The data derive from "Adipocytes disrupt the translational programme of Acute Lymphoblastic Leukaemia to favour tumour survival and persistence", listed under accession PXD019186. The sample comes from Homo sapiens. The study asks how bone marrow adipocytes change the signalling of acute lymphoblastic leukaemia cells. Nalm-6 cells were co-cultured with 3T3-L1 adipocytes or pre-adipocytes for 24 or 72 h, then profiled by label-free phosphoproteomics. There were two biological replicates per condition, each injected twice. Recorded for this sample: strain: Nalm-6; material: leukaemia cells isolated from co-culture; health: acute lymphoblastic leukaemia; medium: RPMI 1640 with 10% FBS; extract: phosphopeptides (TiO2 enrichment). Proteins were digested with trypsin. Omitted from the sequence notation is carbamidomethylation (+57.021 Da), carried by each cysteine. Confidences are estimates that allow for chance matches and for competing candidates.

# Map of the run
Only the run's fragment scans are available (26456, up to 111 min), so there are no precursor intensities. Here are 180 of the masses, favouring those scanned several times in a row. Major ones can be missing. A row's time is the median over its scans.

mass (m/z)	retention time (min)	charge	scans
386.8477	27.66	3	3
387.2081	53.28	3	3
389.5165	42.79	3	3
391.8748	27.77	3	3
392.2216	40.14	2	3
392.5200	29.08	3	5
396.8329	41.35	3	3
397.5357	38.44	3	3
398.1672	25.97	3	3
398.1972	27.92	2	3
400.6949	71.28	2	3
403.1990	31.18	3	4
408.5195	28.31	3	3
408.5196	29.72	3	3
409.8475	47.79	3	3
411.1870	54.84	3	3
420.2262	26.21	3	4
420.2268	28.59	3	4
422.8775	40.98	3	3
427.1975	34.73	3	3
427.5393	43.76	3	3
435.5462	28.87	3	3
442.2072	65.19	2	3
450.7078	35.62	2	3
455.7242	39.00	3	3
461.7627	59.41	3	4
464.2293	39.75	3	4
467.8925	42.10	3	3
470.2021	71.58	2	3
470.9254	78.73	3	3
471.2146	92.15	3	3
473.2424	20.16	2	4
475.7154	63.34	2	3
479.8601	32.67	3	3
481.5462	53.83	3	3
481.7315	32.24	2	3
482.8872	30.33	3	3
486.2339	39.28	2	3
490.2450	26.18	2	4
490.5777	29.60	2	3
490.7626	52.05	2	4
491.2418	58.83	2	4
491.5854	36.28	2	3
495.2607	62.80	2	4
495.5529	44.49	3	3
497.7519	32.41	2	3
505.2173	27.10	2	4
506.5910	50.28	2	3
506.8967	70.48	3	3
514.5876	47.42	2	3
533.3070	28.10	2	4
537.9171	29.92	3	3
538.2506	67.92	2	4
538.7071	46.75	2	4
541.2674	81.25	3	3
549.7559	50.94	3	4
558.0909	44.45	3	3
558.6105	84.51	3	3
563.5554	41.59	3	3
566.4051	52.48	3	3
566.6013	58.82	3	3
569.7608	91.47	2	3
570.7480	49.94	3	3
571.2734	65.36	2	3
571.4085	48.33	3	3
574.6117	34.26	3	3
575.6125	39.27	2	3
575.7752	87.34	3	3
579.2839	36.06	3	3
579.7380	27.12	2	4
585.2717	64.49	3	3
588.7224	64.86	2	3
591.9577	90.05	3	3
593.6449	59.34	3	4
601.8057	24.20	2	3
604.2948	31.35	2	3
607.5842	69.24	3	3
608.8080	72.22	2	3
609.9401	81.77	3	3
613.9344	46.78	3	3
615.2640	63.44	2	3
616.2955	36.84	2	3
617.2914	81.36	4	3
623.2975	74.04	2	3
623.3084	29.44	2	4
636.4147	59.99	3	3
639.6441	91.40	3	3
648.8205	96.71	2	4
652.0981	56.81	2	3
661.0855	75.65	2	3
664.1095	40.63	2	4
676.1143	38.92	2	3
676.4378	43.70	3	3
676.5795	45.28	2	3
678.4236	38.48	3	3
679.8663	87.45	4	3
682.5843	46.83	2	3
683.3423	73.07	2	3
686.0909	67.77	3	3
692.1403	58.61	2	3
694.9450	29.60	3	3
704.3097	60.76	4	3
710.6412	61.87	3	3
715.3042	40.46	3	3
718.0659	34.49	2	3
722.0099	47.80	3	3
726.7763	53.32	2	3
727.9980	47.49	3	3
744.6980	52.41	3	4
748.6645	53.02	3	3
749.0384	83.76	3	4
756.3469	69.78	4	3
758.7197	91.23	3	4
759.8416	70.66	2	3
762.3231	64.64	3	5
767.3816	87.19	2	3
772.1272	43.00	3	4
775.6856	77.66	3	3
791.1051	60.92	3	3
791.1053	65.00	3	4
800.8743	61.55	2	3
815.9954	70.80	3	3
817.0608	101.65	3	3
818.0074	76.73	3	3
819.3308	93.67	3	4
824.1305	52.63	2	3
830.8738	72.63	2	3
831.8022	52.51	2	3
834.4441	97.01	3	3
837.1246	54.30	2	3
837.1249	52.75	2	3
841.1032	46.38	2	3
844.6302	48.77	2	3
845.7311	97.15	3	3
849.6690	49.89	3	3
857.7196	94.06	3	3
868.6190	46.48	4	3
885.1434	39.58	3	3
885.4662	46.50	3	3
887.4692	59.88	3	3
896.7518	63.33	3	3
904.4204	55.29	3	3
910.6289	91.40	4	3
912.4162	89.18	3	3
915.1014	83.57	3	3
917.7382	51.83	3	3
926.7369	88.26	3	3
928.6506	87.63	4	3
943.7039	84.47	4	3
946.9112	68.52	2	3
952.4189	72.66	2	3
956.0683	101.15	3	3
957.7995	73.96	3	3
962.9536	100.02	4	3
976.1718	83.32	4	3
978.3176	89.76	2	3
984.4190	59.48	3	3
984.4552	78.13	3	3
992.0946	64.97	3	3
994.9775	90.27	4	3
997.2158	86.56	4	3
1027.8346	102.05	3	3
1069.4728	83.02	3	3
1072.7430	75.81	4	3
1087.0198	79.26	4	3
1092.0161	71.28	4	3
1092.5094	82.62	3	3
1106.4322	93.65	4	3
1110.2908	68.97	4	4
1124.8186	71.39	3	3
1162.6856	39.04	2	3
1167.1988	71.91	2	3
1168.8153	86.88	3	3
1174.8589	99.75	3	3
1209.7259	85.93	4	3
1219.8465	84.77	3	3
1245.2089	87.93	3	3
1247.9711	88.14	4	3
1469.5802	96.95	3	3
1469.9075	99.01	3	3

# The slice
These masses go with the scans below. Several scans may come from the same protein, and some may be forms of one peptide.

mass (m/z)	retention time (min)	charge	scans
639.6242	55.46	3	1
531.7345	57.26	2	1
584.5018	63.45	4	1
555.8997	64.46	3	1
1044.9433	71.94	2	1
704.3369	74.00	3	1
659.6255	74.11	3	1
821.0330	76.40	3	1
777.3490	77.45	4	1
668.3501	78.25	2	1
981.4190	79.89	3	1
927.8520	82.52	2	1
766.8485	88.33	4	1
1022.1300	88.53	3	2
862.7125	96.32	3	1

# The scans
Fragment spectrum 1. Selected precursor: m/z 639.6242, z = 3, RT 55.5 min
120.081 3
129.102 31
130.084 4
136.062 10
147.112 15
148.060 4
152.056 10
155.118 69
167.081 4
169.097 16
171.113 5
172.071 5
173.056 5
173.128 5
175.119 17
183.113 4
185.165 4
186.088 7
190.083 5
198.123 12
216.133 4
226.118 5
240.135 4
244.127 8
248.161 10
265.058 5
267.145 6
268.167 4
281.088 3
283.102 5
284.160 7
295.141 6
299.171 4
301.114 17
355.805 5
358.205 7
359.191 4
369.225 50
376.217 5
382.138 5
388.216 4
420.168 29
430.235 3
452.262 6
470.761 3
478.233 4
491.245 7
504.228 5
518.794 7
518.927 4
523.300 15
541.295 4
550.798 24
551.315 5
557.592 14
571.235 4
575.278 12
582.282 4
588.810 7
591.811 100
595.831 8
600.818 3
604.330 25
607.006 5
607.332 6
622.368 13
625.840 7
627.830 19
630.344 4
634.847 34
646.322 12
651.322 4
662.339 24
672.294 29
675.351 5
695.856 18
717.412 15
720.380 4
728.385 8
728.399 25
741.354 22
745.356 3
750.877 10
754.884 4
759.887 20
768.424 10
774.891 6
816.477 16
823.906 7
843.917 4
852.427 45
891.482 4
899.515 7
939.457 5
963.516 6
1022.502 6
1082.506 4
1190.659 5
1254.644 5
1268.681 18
Proposed peptide: IS(ph)SKS(ph)PGHM(ox)VILDQTK
Match confidence: fairly high
Alternative assignments: ISS(ph)KS(ph)PGHM(ox)VILDQTK (very low)
Too few site-determining ions to place the modification firmly.
Peak labels for the first candidate: 129.102 -> y(1)-H2O, 604.330 -> y(5), 662.339 -> y(12)-H3PO4++, 550.798 -> y(9)++, 627.830 -> y(11)++, 816.477 -> y(7), 717.412 -> y(6), 147.112 -> y(1), 248.161 -> y(2), 595.831 -> y(11)-CH4SO++, 518.794 -> y(9)-CH4SO++, 899.515 -> y(8)-CH4SO, 491.245 -> y(4), 358.205 -> y(3)-H2O, 963.516 -> y(8), 1254.644 -> y(11), 376.217 -> y(3), 130.084 -> y(1)-NH3, 359.191 -> y(3)-NH3, 183.113 -> b(2)-H3PO4, 281.088 -> b(2)

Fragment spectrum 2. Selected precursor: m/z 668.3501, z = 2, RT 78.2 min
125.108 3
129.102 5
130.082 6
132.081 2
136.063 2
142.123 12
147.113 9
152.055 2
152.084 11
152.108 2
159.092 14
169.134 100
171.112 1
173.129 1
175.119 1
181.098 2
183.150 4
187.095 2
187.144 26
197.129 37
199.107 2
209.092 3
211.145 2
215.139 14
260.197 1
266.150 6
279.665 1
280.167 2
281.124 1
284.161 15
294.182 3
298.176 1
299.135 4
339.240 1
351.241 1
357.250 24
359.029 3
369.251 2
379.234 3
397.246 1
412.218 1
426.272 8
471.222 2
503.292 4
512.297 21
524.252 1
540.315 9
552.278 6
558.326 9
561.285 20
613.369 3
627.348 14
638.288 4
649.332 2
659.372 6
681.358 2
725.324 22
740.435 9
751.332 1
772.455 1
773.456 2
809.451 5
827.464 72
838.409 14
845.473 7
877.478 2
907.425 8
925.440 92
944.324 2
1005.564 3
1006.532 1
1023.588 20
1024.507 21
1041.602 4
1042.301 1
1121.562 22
Proposed peptide: LTPVSLSNS(ph)PIK
Match confidence: high
Peak labels: 925.440 -> y(8), 827.464 -> y(8)-H3PO4, 197.129 -> b(2)-H2O, 187.144 -> a(2), 357.250 -> y(3), 725.324 -> y(6), 1121.562 -> y(10), 1024.507 -> y(9), 512.297 -> y(10)-H3PO4++, 1023.588 -> y(10)-H3PO4, 561.285 -> y(10)++, 284.161 -> int PVS, 215.139 -> b(2), 838.409 -> y(7), 627.348 -> y(6)-H3PO4, 740.435 -> y(7)-H3PO4, 147.113 -> y(1), 540.315 -> y(5)-H3PO4, 426.272 -> y(4)-H3PO4, 907.425 -> y(8)-H2O, 266.150 -> int PVS-H2O, 552.278 -> y(10)-H2O++, 129.102 -> y(1)-H2O, 638.288 -> y(5), 183.150 -> int PI-CO, 294.182 -> b(3)-H2O, 181.098 -> int TP-H2O, 199.107 -> int TP, 211.145 -> int PI, 280.167 -> int TPV-H2O, 171.112 -> int TP-CO, 524.252 -> y(4), 298.176 -> int TPV, 339.240 -> y(3)-H2O, 397.246 -> int PVSL, 260.197 -> y(2)

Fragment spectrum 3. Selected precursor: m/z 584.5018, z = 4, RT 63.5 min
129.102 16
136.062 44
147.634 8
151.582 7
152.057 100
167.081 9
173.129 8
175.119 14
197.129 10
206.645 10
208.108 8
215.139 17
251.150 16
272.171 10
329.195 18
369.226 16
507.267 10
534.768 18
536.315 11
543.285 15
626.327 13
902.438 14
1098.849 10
Proposed peptide: LHDFLAHSSEES(ph)EETSSPPR
Match confidence: very low
Alternative assignments: LHDFLAHS(ph)SEESEETSSPPR (very low); LHDFLAHSS(ph)EESEETSSPPR (very low); LHDFLAHSSEESEET(ph)SSPPR (very low)
Too few site-determining ions to place the modification firmly.
Peak labels for the first candidate: 369.226 -> y(3), 251.150 -> b(2), 543.285 -> y(5), 902.438 -> y(8), 175.119 -> y(1), 626.327 -> b(5), 272.171 -> y(2)

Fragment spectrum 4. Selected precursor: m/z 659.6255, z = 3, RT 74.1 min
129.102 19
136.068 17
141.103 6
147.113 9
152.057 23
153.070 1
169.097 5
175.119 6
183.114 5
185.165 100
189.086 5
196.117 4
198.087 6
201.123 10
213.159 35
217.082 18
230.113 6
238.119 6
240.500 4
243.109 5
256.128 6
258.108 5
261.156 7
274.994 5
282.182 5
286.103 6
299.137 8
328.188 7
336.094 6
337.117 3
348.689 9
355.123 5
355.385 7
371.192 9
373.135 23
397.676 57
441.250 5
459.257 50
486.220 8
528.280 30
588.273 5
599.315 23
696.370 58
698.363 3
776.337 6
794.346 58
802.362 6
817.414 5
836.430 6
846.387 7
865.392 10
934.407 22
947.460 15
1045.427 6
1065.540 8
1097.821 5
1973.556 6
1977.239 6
Proposed peptide: VLDTSSLTQS(ph)APAS(ph)PTNK
Match confidence: low
Alternative assignments: VLDTSSLT(ph)QSAPAS(ph)PTNK (very low); VLDTSS(ph)LTQSAPAS(ph)PTNK (very low); VLDTS(ph)SLTQSAPAS(ph)PTNK (very low)
Too few site-determining ions to place the modification firmly.
Peak labels for the first candidate: 185.165 -> a(2), 794.346 -> y(7), 696.370 -> y(7)-H3PO4, 397.676 -> y(7)++, 459.257 -> y(4), 213.159 -> b(2), 528.280 -> y(5)-H3PO4, 599.315 -> y(6)-H3PO4, 934.407 -> y(9)-H3PO4, 129.102 -> y(1)-H2O, 217.082 -> int DT, 201.123 -> int SL, 147.113 -> y(1), 348.689 -> y(7)-H3PO4++, 261.156 -> y(2), 328.188 -> b(3), 230.113 -> int TQ, 141.103 -> int AP-CO, 776.337 -> y(7)-H2O, 336.094 -> int S(ph)AP, 189.086 -> int TS, 169.097 -> int AP, 441.250 -> y(4)-H2O, 183.114 -> int SL-H2O

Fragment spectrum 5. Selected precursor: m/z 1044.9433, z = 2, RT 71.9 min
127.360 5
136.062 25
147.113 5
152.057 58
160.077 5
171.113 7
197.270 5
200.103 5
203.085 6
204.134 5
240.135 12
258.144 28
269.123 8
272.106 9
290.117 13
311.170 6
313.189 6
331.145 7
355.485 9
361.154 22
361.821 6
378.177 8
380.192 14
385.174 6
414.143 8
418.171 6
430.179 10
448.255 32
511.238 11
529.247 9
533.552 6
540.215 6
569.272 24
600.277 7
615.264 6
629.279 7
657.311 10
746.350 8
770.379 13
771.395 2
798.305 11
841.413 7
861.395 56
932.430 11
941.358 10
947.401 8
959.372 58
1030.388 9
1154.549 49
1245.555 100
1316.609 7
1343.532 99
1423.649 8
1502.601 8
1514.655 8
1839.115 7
Proposed peptide: VASMAQSAPSEAPSCS(ph)PFGK
Match confidence: fairly high
Peak labels: 1245.555 -> y(12)-H3PO4, 1343.532 -> y(12), 959.372 -> y(8), 861.395 -> y(8)-H3PO4, 448.255 -> y(4), 258.144 -> b(3), 361.154 -> int ASMA, 290.117 -> int ASM, 240.135 -> b(3)-H2O, 932.430 -> y(9)-H3PO4, 941.358 -> y(8)-H2O, 272.106 -> int ASM-H2O, 746.350 -> b(8), 331.145 -> int MAQ, 171.113 -> b(2), 385.174 -> int APSE, 203.085 -> int MA, 200.103 -> int AQ, 204.134 -> y(2), 147.113 -> y(1)

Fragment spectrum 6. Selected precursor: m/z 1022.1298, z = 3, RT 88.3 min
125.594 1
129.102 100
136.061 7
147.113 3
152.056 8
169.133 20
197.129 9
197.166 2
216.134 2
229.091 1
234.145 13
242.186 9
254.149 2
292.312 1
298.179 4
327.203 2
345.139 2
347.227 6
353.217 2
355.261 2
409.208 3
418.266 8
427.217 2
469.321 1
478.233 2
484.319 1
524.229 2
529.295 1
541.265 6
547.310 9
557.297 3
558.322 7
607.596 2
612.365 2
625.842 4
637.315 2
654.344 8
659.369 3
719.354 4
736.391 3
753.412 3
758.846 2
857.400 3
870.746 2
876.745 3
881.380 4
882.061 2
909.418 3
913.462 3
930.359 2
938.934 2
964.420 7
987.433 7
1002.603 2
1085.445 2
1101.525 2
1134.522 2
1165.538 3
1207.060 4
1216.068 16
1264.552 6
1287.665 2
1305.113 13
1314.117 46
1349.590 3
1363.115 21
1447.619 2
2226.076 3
Proposed peptide: IKPVTENLVLSSHTGFCQS(ph)S(ph)GDEALSK
Match confidence: very low
Alternative assignments: IKPVTENLVLSS(ph)HTGFCQS(ph)SGDEALSK (very low); IKPVTENLVLS(ph)SHTGFCQS(ph)SGDEALSK (very low); IKPVTENLVLSS(ph)HTGFCQSS(ph)GDEALSK (very low)
Too few site-determining ions to place the modification firmly.
Peak labels for the first candidate: 129.102 -> y(1)-H2O, 1363.115 -> y(25)-H3PO4++, 234.145 -> y(2), 547.310 -> y(5), 242.186 -> b(2), 418.266 -> y(4), 347.227 -> y(3), 719.354 -> y(7), 147.113 -> y(1), 930.359 -> y(17)-H3PO4++, 216.134 -> y(2)-H2O, 529.295 -> y(5)-H2O

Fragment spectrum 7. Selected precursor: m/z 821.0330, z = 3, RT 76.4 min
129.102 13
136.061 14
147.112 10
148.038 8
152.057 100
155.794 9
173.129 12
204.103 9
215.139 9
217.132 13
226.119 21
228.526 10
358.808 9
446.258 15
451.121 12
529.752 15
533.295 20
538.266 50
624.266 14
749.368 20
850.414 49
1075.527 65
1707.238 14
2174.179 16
Proposed peptide: SLFTS(ph)QPSGEAEAPQTTDSPTTK selected as M+1
Match confidence: very low
Alternative assignments: SLFTSQPS(ph)GEAEAPQTTDSPTTK selected as M+1 (very low); S(ph)LFTSQPSGEAEAPQTTDSPTTK selected as M+1 (very low); SLFT(ph)SQPSGEAEAPQTTDSPTTK selected as M+1 (very low)
Too few site-determining ions to place the modification firmly.
Peak labels for the first candidate: 1075.527 -> y(10), 538.266 -> y(10)++, 850.414 -> y(8), 226.119 -> int QP, 533.295 -> y(5), 749.368 -> y(7), 529.752 -> y(10)-NH3++, 446.258 -> y(4), 129.102 -> y(1)-H2O, 173.129 -> a(2), 147.112 -> y(1)

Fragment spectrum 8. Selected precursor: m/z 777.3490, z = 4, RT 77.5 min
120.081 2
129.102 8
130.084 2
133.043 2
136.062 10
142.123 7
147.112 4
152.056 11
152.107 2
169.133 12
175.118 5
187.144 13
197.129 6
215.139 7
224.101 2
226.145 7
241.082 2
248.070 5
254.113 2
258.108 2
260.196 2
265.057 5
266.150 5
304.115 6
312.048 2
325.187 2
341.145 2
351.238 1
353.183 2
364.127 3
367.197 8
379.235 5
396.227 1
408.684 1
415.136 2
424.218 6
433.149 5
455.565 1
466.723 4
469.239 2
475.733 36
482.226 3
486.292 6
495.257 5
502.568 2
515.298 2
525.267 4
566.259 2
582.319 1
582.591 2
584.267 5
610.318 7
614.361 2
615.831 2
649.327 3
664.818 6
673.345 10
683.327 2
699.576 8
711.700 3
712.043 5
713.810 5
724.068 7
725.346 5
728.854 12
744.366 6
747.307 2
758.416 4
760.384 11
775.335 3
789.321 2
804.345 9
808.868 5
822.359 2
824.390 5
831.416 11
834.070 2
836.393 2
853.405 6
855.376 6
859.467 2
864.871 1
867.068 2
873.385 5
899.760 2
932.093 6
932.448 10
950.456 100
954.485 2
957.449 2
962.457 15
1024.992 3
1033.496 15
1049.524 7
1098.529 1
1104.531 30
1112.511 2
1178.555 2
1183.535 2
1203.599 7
Proposed peptide: LTPVS(ph)LSNS(ph)PIKGADCQEVPQDKDGYK
Match confidence: low
Alternative assignments: LTPVSLS(ph)NS(ph)PIKGADCQEVPQDKDGYK (very low); LT(ph)PVSLSNS(ph)PIKGADCQEVPQDKDGYK (very low); LTPVS(ph)LS(ph)NSPIKGADCQEVPQDKDGYK (very low)
Too few site-determining ions to place the modification firmly.
Peak labels for the first candidate: 950.456 -> y(8), 475.733 -> y(8)++, 187.144 -> a(2), 932.448 -> y(8)-H2O, 367.197 -> y(3), 129.102 -> y(1)-H2O, 215.139 -> b(2), 610.318 -> y(5), 1049.524 -> y(9), 855.376 -> y(15)++, 197.129 -> b(2)-H2O, 853.405 -> y(7), 725.346 -> y(6), 584.267 -> int PQDKD, 147.112 -> y(1), 525.267 -> y(9)++, 466.723 -> y(8)-H2O++, 364.127 -> int PVS(ph), 482.226 -> y(4), 325.187 -> int VPQ, 469.239 -> int PQDK, 130.084 -> y(1)-NH3, 341.145 -> int PQD, 1178.555 -> y(10), 683.327 -> y(18)+++, 133.043 -> Imm-C(cam)

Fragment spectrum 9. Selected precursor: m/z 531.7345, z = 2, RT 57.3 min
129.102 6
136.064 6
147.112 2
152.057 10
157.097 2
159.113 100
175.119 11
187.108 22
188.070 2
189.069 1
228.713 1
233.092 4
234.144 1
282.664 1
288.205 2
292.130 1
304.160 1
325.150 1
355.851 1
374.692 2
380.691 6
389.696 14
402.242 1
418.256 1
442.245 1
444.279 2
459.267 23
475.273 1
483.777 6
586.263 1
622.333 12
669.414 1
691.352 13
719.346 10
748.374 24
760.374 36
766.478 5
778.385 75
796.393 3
Proposed peptide: SVSS(ph)YGNIR
Match confidence: fairly high
Peak labels: 159.113 -> a(2), 778.385 -> y(7)-H3PO4, 459.267 -> y(4), 187.108 -> b(2), 389.696 -> y(7)-H3PO4++, 691.352 -> y(6)-H3PO4, 622.333 -> y(5), 175.119 -> y(1), 288.205 -> y(2), 402.242 -> y(3), 442.245 -> y(4)-NH3

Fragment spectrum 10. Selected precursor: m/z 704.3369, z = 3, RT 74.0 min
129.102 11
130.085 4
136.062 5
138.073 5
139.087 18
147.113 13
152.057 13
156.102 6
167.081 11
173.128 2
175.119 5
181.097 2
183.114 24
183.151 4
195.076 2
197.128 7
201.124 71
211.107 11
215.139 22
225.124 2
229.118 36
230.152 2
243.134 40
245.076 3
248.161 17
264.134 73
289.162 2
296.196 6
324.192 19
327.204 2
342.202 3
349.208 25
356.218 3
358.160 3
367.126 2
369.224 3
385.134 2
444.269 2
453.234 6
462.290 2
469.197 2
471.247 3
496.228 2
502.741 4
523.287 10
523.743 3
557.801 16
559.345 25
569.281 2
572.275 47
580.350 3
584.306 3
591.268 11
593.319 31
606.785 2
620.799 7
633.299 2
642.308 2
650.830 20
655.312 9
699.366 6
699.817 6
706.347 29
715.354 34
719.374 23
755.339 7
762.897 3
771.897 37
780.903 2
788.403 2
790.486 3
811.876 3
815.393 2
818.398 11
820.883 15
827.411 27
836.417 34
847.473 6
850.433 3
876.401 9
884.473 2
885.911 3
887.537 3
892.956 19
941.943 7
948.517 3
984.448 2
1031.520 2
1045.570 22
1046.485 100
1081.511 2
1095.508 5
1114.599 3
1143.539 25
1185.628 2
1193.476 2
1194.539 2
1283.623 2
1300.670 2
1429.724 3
Proposed peptide: EVIEIEDAS(ph)PTKCPITTK
Match confidence: high
Peak labels: 201.124 -> a(2), 243.134 -> int IE, 771.897 -> y(14)-H3PO4++, 229.118 -> b(2), 715.354 -> y(13)-H3PO4++, 836.417 -> y(15)-H3PO4++, 593.319 -> y(11)-H3PO4++, 559.345 -> y(5), 349.208 -> y(3), 719.374 -> y(6), 1045.570 -> y(9), 215.139 -> int IT, 650.830 -> y(12)-H3PO4++, 892.956 -> y(16)-H3PO4++, 324.192 -> b(3)-H2O, 248.161 -> y(2), 557.801 -> y(10)-H3PO4++, 820.883 -> y(14)++, 147.113 -> y(1), 211.107 -> b(2)-H2O, 129.102 -> y(1)-H2O, 523.287 -> y(9)++, 876.401 -> y(15)-H2O++, 755.339 -> y(13)-H2O++, 197.128 -> int IT-H2O, 941.943 -> y(16)++, 699.817 -> y(12)++, 453.234 -> b(4)-H2O, 847.473 -> y(7), 130.085 -> y(1)-NH3, 1114.599 -> y(10)-H3PO4, 471.247 -> b(4), 342.202 -> b(3), 811.876 -> y(14)-H2O++, 358.160 -> int IED, 356.218 -> int IEI, 245.076 -> int ED, 948.517 -> y(8), 327.204 -> int PTK, 606.785 -> y(10)++, 230.152 -> y(2)-H2O, 1185.628 -> y(11)-H3PO4, 1300.670 -> y(12)-H3PO4, 225.124 -> int IE-H2O, 642.308 -> y(11)++, 462.290 -> y(4), 633.299 -> y(11)-H2O++

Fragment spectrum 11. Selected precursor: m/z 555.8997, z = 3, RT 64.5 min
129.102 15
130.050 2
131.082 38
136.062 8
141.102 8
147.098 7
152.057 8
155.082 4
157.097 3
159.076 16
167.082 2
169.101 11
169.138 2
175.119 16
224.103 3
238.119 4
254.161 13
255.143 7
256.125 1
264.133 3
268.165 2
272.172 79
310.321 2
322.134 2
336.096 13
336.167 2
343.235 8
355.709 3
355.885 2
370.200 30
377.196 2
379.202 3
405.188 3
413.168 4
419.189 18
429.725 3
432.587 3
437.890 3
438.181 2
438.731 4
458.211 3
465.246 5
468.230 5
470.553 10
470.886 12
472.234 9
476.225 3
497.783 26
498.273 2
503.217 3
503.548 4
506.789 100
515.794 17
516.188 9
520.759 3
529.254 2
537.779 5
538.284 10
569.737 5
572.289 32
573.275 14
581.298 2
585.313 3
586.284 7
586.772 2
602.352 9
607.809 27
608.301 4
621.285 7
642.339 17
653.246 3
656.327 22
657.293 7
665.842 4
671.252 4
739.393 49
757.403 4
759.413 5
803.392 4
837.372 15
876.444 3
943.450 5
Proposed peptide: SAPAS(ph)PTHPGLMS(ph)PR
Match confidence: fairly high
Alternative assignments: S(ph)APASPTHPGLMS(ph)PR (very low)
Too few site-determining ions to place the modification firmly.
Peak labels for the first candidate: 272.172 -> y(2), 739.393 -> y(7)-H3PO4, 131.082 -> a(2), 370.200 -> y(7)-H3PO4++, 419.189 -> y(7)++, 642.339 -> y(6)-H3PO4, 159.076 -> b(2), 175.119 -> y(1), 837.372 -> y(7), 336.096 -> int PAS(ph), 254.161 -> y(2)-H2O, 472.234 -> y(4)-H3PO4, 621.285 -> y(11)-H3PO4++, 255.143 -> y(2)-NH3, 537.779 -> y(10)-H3PO4++, 671.252 -> int PAS(ph)PTH, 238.119 -> b(3)-H2O, 438.731 -> y(8)-H3PO4++, 585.313 -> y(5)-H3PO4, 876.444 -> y(8)-H3PO4, 268.165 -> int PGL, 336.167 -> int PTH, 586.772 -> y(10)++, 256.125 -> b(3)

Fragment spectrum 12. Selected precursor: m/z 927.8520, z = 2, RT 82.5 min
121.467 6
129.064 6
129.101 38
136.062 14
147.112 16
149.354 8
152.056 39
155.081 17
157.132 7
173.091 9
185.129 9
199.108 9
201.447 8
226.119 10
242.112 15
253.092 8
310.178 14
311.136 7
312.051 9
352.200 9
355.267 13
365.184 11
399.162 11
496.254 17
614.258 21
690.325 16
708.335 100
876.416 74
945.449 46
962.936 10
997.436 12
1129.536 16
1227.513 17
Proposed peptide: ATSSS(ph)NPSS(ph)PAPDWYK
Match confidence: low
Alternative assignments: ATS(ph)SSNPSS(ph)PAPDWYK (very low); ATSS(ph)SNPSS(ph)PAPDWYK (very low); AT(ph)SSSNPSS(ph)PAPDWYK (very low)
Too few site-determining ions to place the modification firmly.
Peak labels for the first candidate: 708.335 -> y(5), 876.416 -> y(7), 945.449 -> y(8)-H3PO4, 129.101 -> y(1)-H2O, 614.258 -> y(10)++, 1227.513 -> y(10), 496.254 -> y(3), 155.081 -> b(2)-H2O, 1129.536 -> y(10)-H3PO4, 690.325 -> y(5)-H2O, 147.112 -> y(1), 242.112 -> b(3)-H2O, 310.178 -> y(2), 173.091 -> b(2)

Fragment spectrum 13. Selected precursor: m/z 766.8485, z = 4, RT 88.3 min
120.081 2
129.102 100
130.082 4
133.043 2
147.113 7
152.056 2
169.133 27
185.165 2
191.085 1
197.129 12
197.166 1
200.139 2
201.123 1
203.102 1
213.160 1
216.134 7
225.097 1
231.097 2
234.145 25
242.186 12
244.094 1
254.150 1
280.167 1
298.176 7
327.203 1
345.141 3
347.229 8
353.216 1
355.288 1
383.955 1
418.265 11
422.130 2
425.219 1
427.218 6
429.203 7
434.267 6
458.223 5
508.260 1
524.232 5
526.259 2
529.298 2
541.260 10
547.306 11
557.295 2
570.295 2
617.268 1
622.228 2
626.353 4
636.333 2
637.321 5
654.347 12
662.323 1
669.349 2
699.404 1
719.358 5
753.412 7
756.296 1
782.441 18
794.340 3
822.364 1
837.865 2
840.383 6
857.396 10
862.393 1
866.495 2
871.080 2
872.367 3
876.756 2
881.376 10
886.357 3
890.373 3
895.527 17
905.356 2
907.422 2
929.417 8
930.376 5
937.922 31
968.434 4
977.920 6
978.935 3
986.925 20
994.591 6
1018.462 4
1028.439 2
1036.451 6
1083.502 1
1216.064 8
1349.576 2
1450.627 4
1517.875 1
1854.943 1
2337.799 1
Proposed peptide: IKPVTENLVLSSHTGFCQS(ph)S(ph)GDEALSK
Match confidence: low
Alternative assignments: IKPVTENLVLS(ph)SHTGFCQSS(ph)GDEALSK (very low); IKPVTENLVLSS(ph)HTGFCQSS(ph)GDEALSK (very low); IKPVTENLVLSSHT(ph)GFCQSS(ph)GDEALSK (very low)
Too few site-determining ions to place the modification firmly.
Peak labels for the first candidate: 129.102 -> y(1)-H2O, 234.145 -> y(2), 782.441 -> b(7), 895.527 -> b(8), 242.186 -> b(2), 654.347 -> int PVTENL, 547.306 -> y(5), 418.265 -> y(4), 541.260 -> int PVTEN, 347.229 -> y(3), 147.113 -> y(1), 216.134 -> y(2)-H2O, 298.176 -> int PVT, 994.591 -> b(9), 427.218 -> int PVTE, 1036.451 -> y(19)-H3PO4++, 719.358 -> y(7), 930.376 -> y(17)-H3PO4++, 458.223 -> int TENL, 1450.627 -> b(26)-H2O++, 886.357 -> y(8), 345.141 -> int TEN, 529.298 -> y(5)-H2O, 133.043 -> Imm-C(cam), 120.081 -> Imm-F, 201.123 -> y(4)-NH3++, 280.167 -> int PVT-H2O, 327.203 -> int NLV

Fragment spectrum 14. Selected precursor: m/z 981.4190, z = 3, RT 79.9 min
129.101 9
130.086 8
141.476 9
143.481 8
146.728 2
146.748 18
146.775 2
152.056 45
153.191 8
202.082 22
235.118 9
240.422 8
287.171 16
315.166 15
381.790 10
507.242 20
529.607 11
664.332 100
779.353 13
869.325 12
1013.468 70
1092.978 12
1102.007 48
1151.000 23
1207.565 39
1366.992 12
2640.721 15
Proposed peptide: SGGLQTPECLS(ph)REGS(ph)PIPHDPEFGSK
Match confidence: low
Alternative assignments: SGGLQT(ph)PECLSREGS(ph)PIPHDPEFGSK (very low)
Too few site-determining ions to place the modification firmly.
Peak labels for the first candidate: 664.332 -> y(6), 1013.468 -> y(9), 1151.000 -> y(20)-H3PO4++, 202.082 -> b(3), 507.242 -> y(9)++, 287.171 -> a(4), 315.166 -> b(4), 779.353 -> y(7), 235.118 -> int PH, 129.101 -> y(1)-H2O, 130.086 -> y(1)-NH3

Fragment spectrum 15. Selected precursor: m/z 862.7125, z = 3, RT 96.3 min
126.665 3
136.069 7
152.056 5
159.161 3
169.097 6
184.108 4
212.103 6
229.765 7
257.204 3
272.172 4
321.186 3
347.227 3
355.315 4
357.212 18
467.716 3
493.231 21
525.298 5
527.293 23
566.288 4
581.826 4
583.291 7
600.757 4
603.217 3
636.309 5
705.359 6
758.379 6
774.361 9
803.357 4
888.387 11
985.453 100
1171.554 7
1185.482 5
Proposed peptide: SMVS(ph)PVPS(ph)PTGTISVPNSCPASPR selected as M+1
Match confidence: low
Alternative assignments: S(ph)MVSPVPS(ph)PTGTISVPNSCPASPR selected as M+1 (very low); SMVS(ph)PVPSPTGT(ph)ISVPNSCPASPR selected as M+1 (very low); SMVS(ph)PVPSPT(ph)GTISVPNSCPASPR selected as M+1 (very low)
Too few site-determining ions to place the modification firmly.
Peak labels for the first candidate: 985.453 -> y(9), 527.293 -> y(5), 493.231 -> y(9)++, 774.361 -> y(7), 583.291 -> b(6)-H3PO4, 1171.554 -> y(11), 212.103 -> int PN, 169.097 -> int PA, 184.108 -> int PN-CO, 272.172 -> y(2)

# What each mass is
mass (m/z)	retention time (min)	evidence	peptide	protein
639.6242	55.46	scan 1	IS(ph)SKS(ph)PGHM(ox)VILDQTK (site uncertain)	SLTM
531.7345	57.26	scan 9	SVSS(ph)YGNIR	RPTOR
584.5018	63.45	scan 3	LHDFLAHSSEES(ph)EETSSPPR (only a guess)	ATRX, if the peptide is right
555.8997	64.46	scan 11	SAPAS(ph)PTHPGLMS(ph)PR (site uncertain)	FOXK1
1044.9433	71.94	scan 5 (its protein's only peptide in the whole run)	VASMAQSAPSEAPSCS(ph)PFGK	MPP1 (rests on one peptide)
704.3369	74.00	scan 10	EVIEIEDAS(ph)PTKCPITTK	ATRX
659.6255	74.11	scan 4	VLDTSSLTQS(ph)APAS(ph)PTNK (site uncertain)	RPTOR
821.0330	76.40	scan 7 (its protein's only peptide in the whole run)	SLFTS(ph)QPSGEAEAPQTTDSPTTK selected as M+1 (site uncertain)	PEAK1 (rests on one peptide)
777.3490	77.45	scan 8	LTPVS(ph)LSNS(ph)PIKGADCQEVPQDKDGYK (site uncertain)	ATRX
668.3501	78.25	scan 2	LTPVSLSNS(ph)PIK	ATRX
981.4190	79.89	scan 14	SGGLQTPECLS(ph)REGS(ph)PIPHDPEFGSK (uncertain)	FOXK1, if the peptide is right
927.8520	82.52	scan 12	ATSSS(ph)NPSS(ph)PAPDWYK (site uncertain)	ATRX
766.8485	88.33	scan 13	IKPVTENLVLSSHTGFCQS(ph)S(ph)GDEALSK (site uncertain)	ATRX
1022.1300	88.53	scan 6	IKPVTENLVLSSHTGFCQS(ph)S(ph)GDEALSK (only a guess)	ATRX, if the peptide is right
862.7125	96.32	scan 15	SMVS(ph)PVPS(ph)PTGTISVPNSCPASPR selected as M+1 (only a guess)	FOXK1, if the peptide is right

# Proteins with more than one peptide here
- Scans 2, 8, 10, 12 and 13: 5 peptides of Transcriptional regulator ATRX (ATRX, P46100). These scans cover residues 590-616, 1226-1252, 1519-1536 and 1988-2003 of its 2492 residues. Scans 3 and 6 may belong here too.
- Scans 4 and 9: 2 peptides of Regulatory-associated protein of mTOR (RPTOR, Q8N122). These scans cover residues 719-727 and 850-867 of its 1335 residues.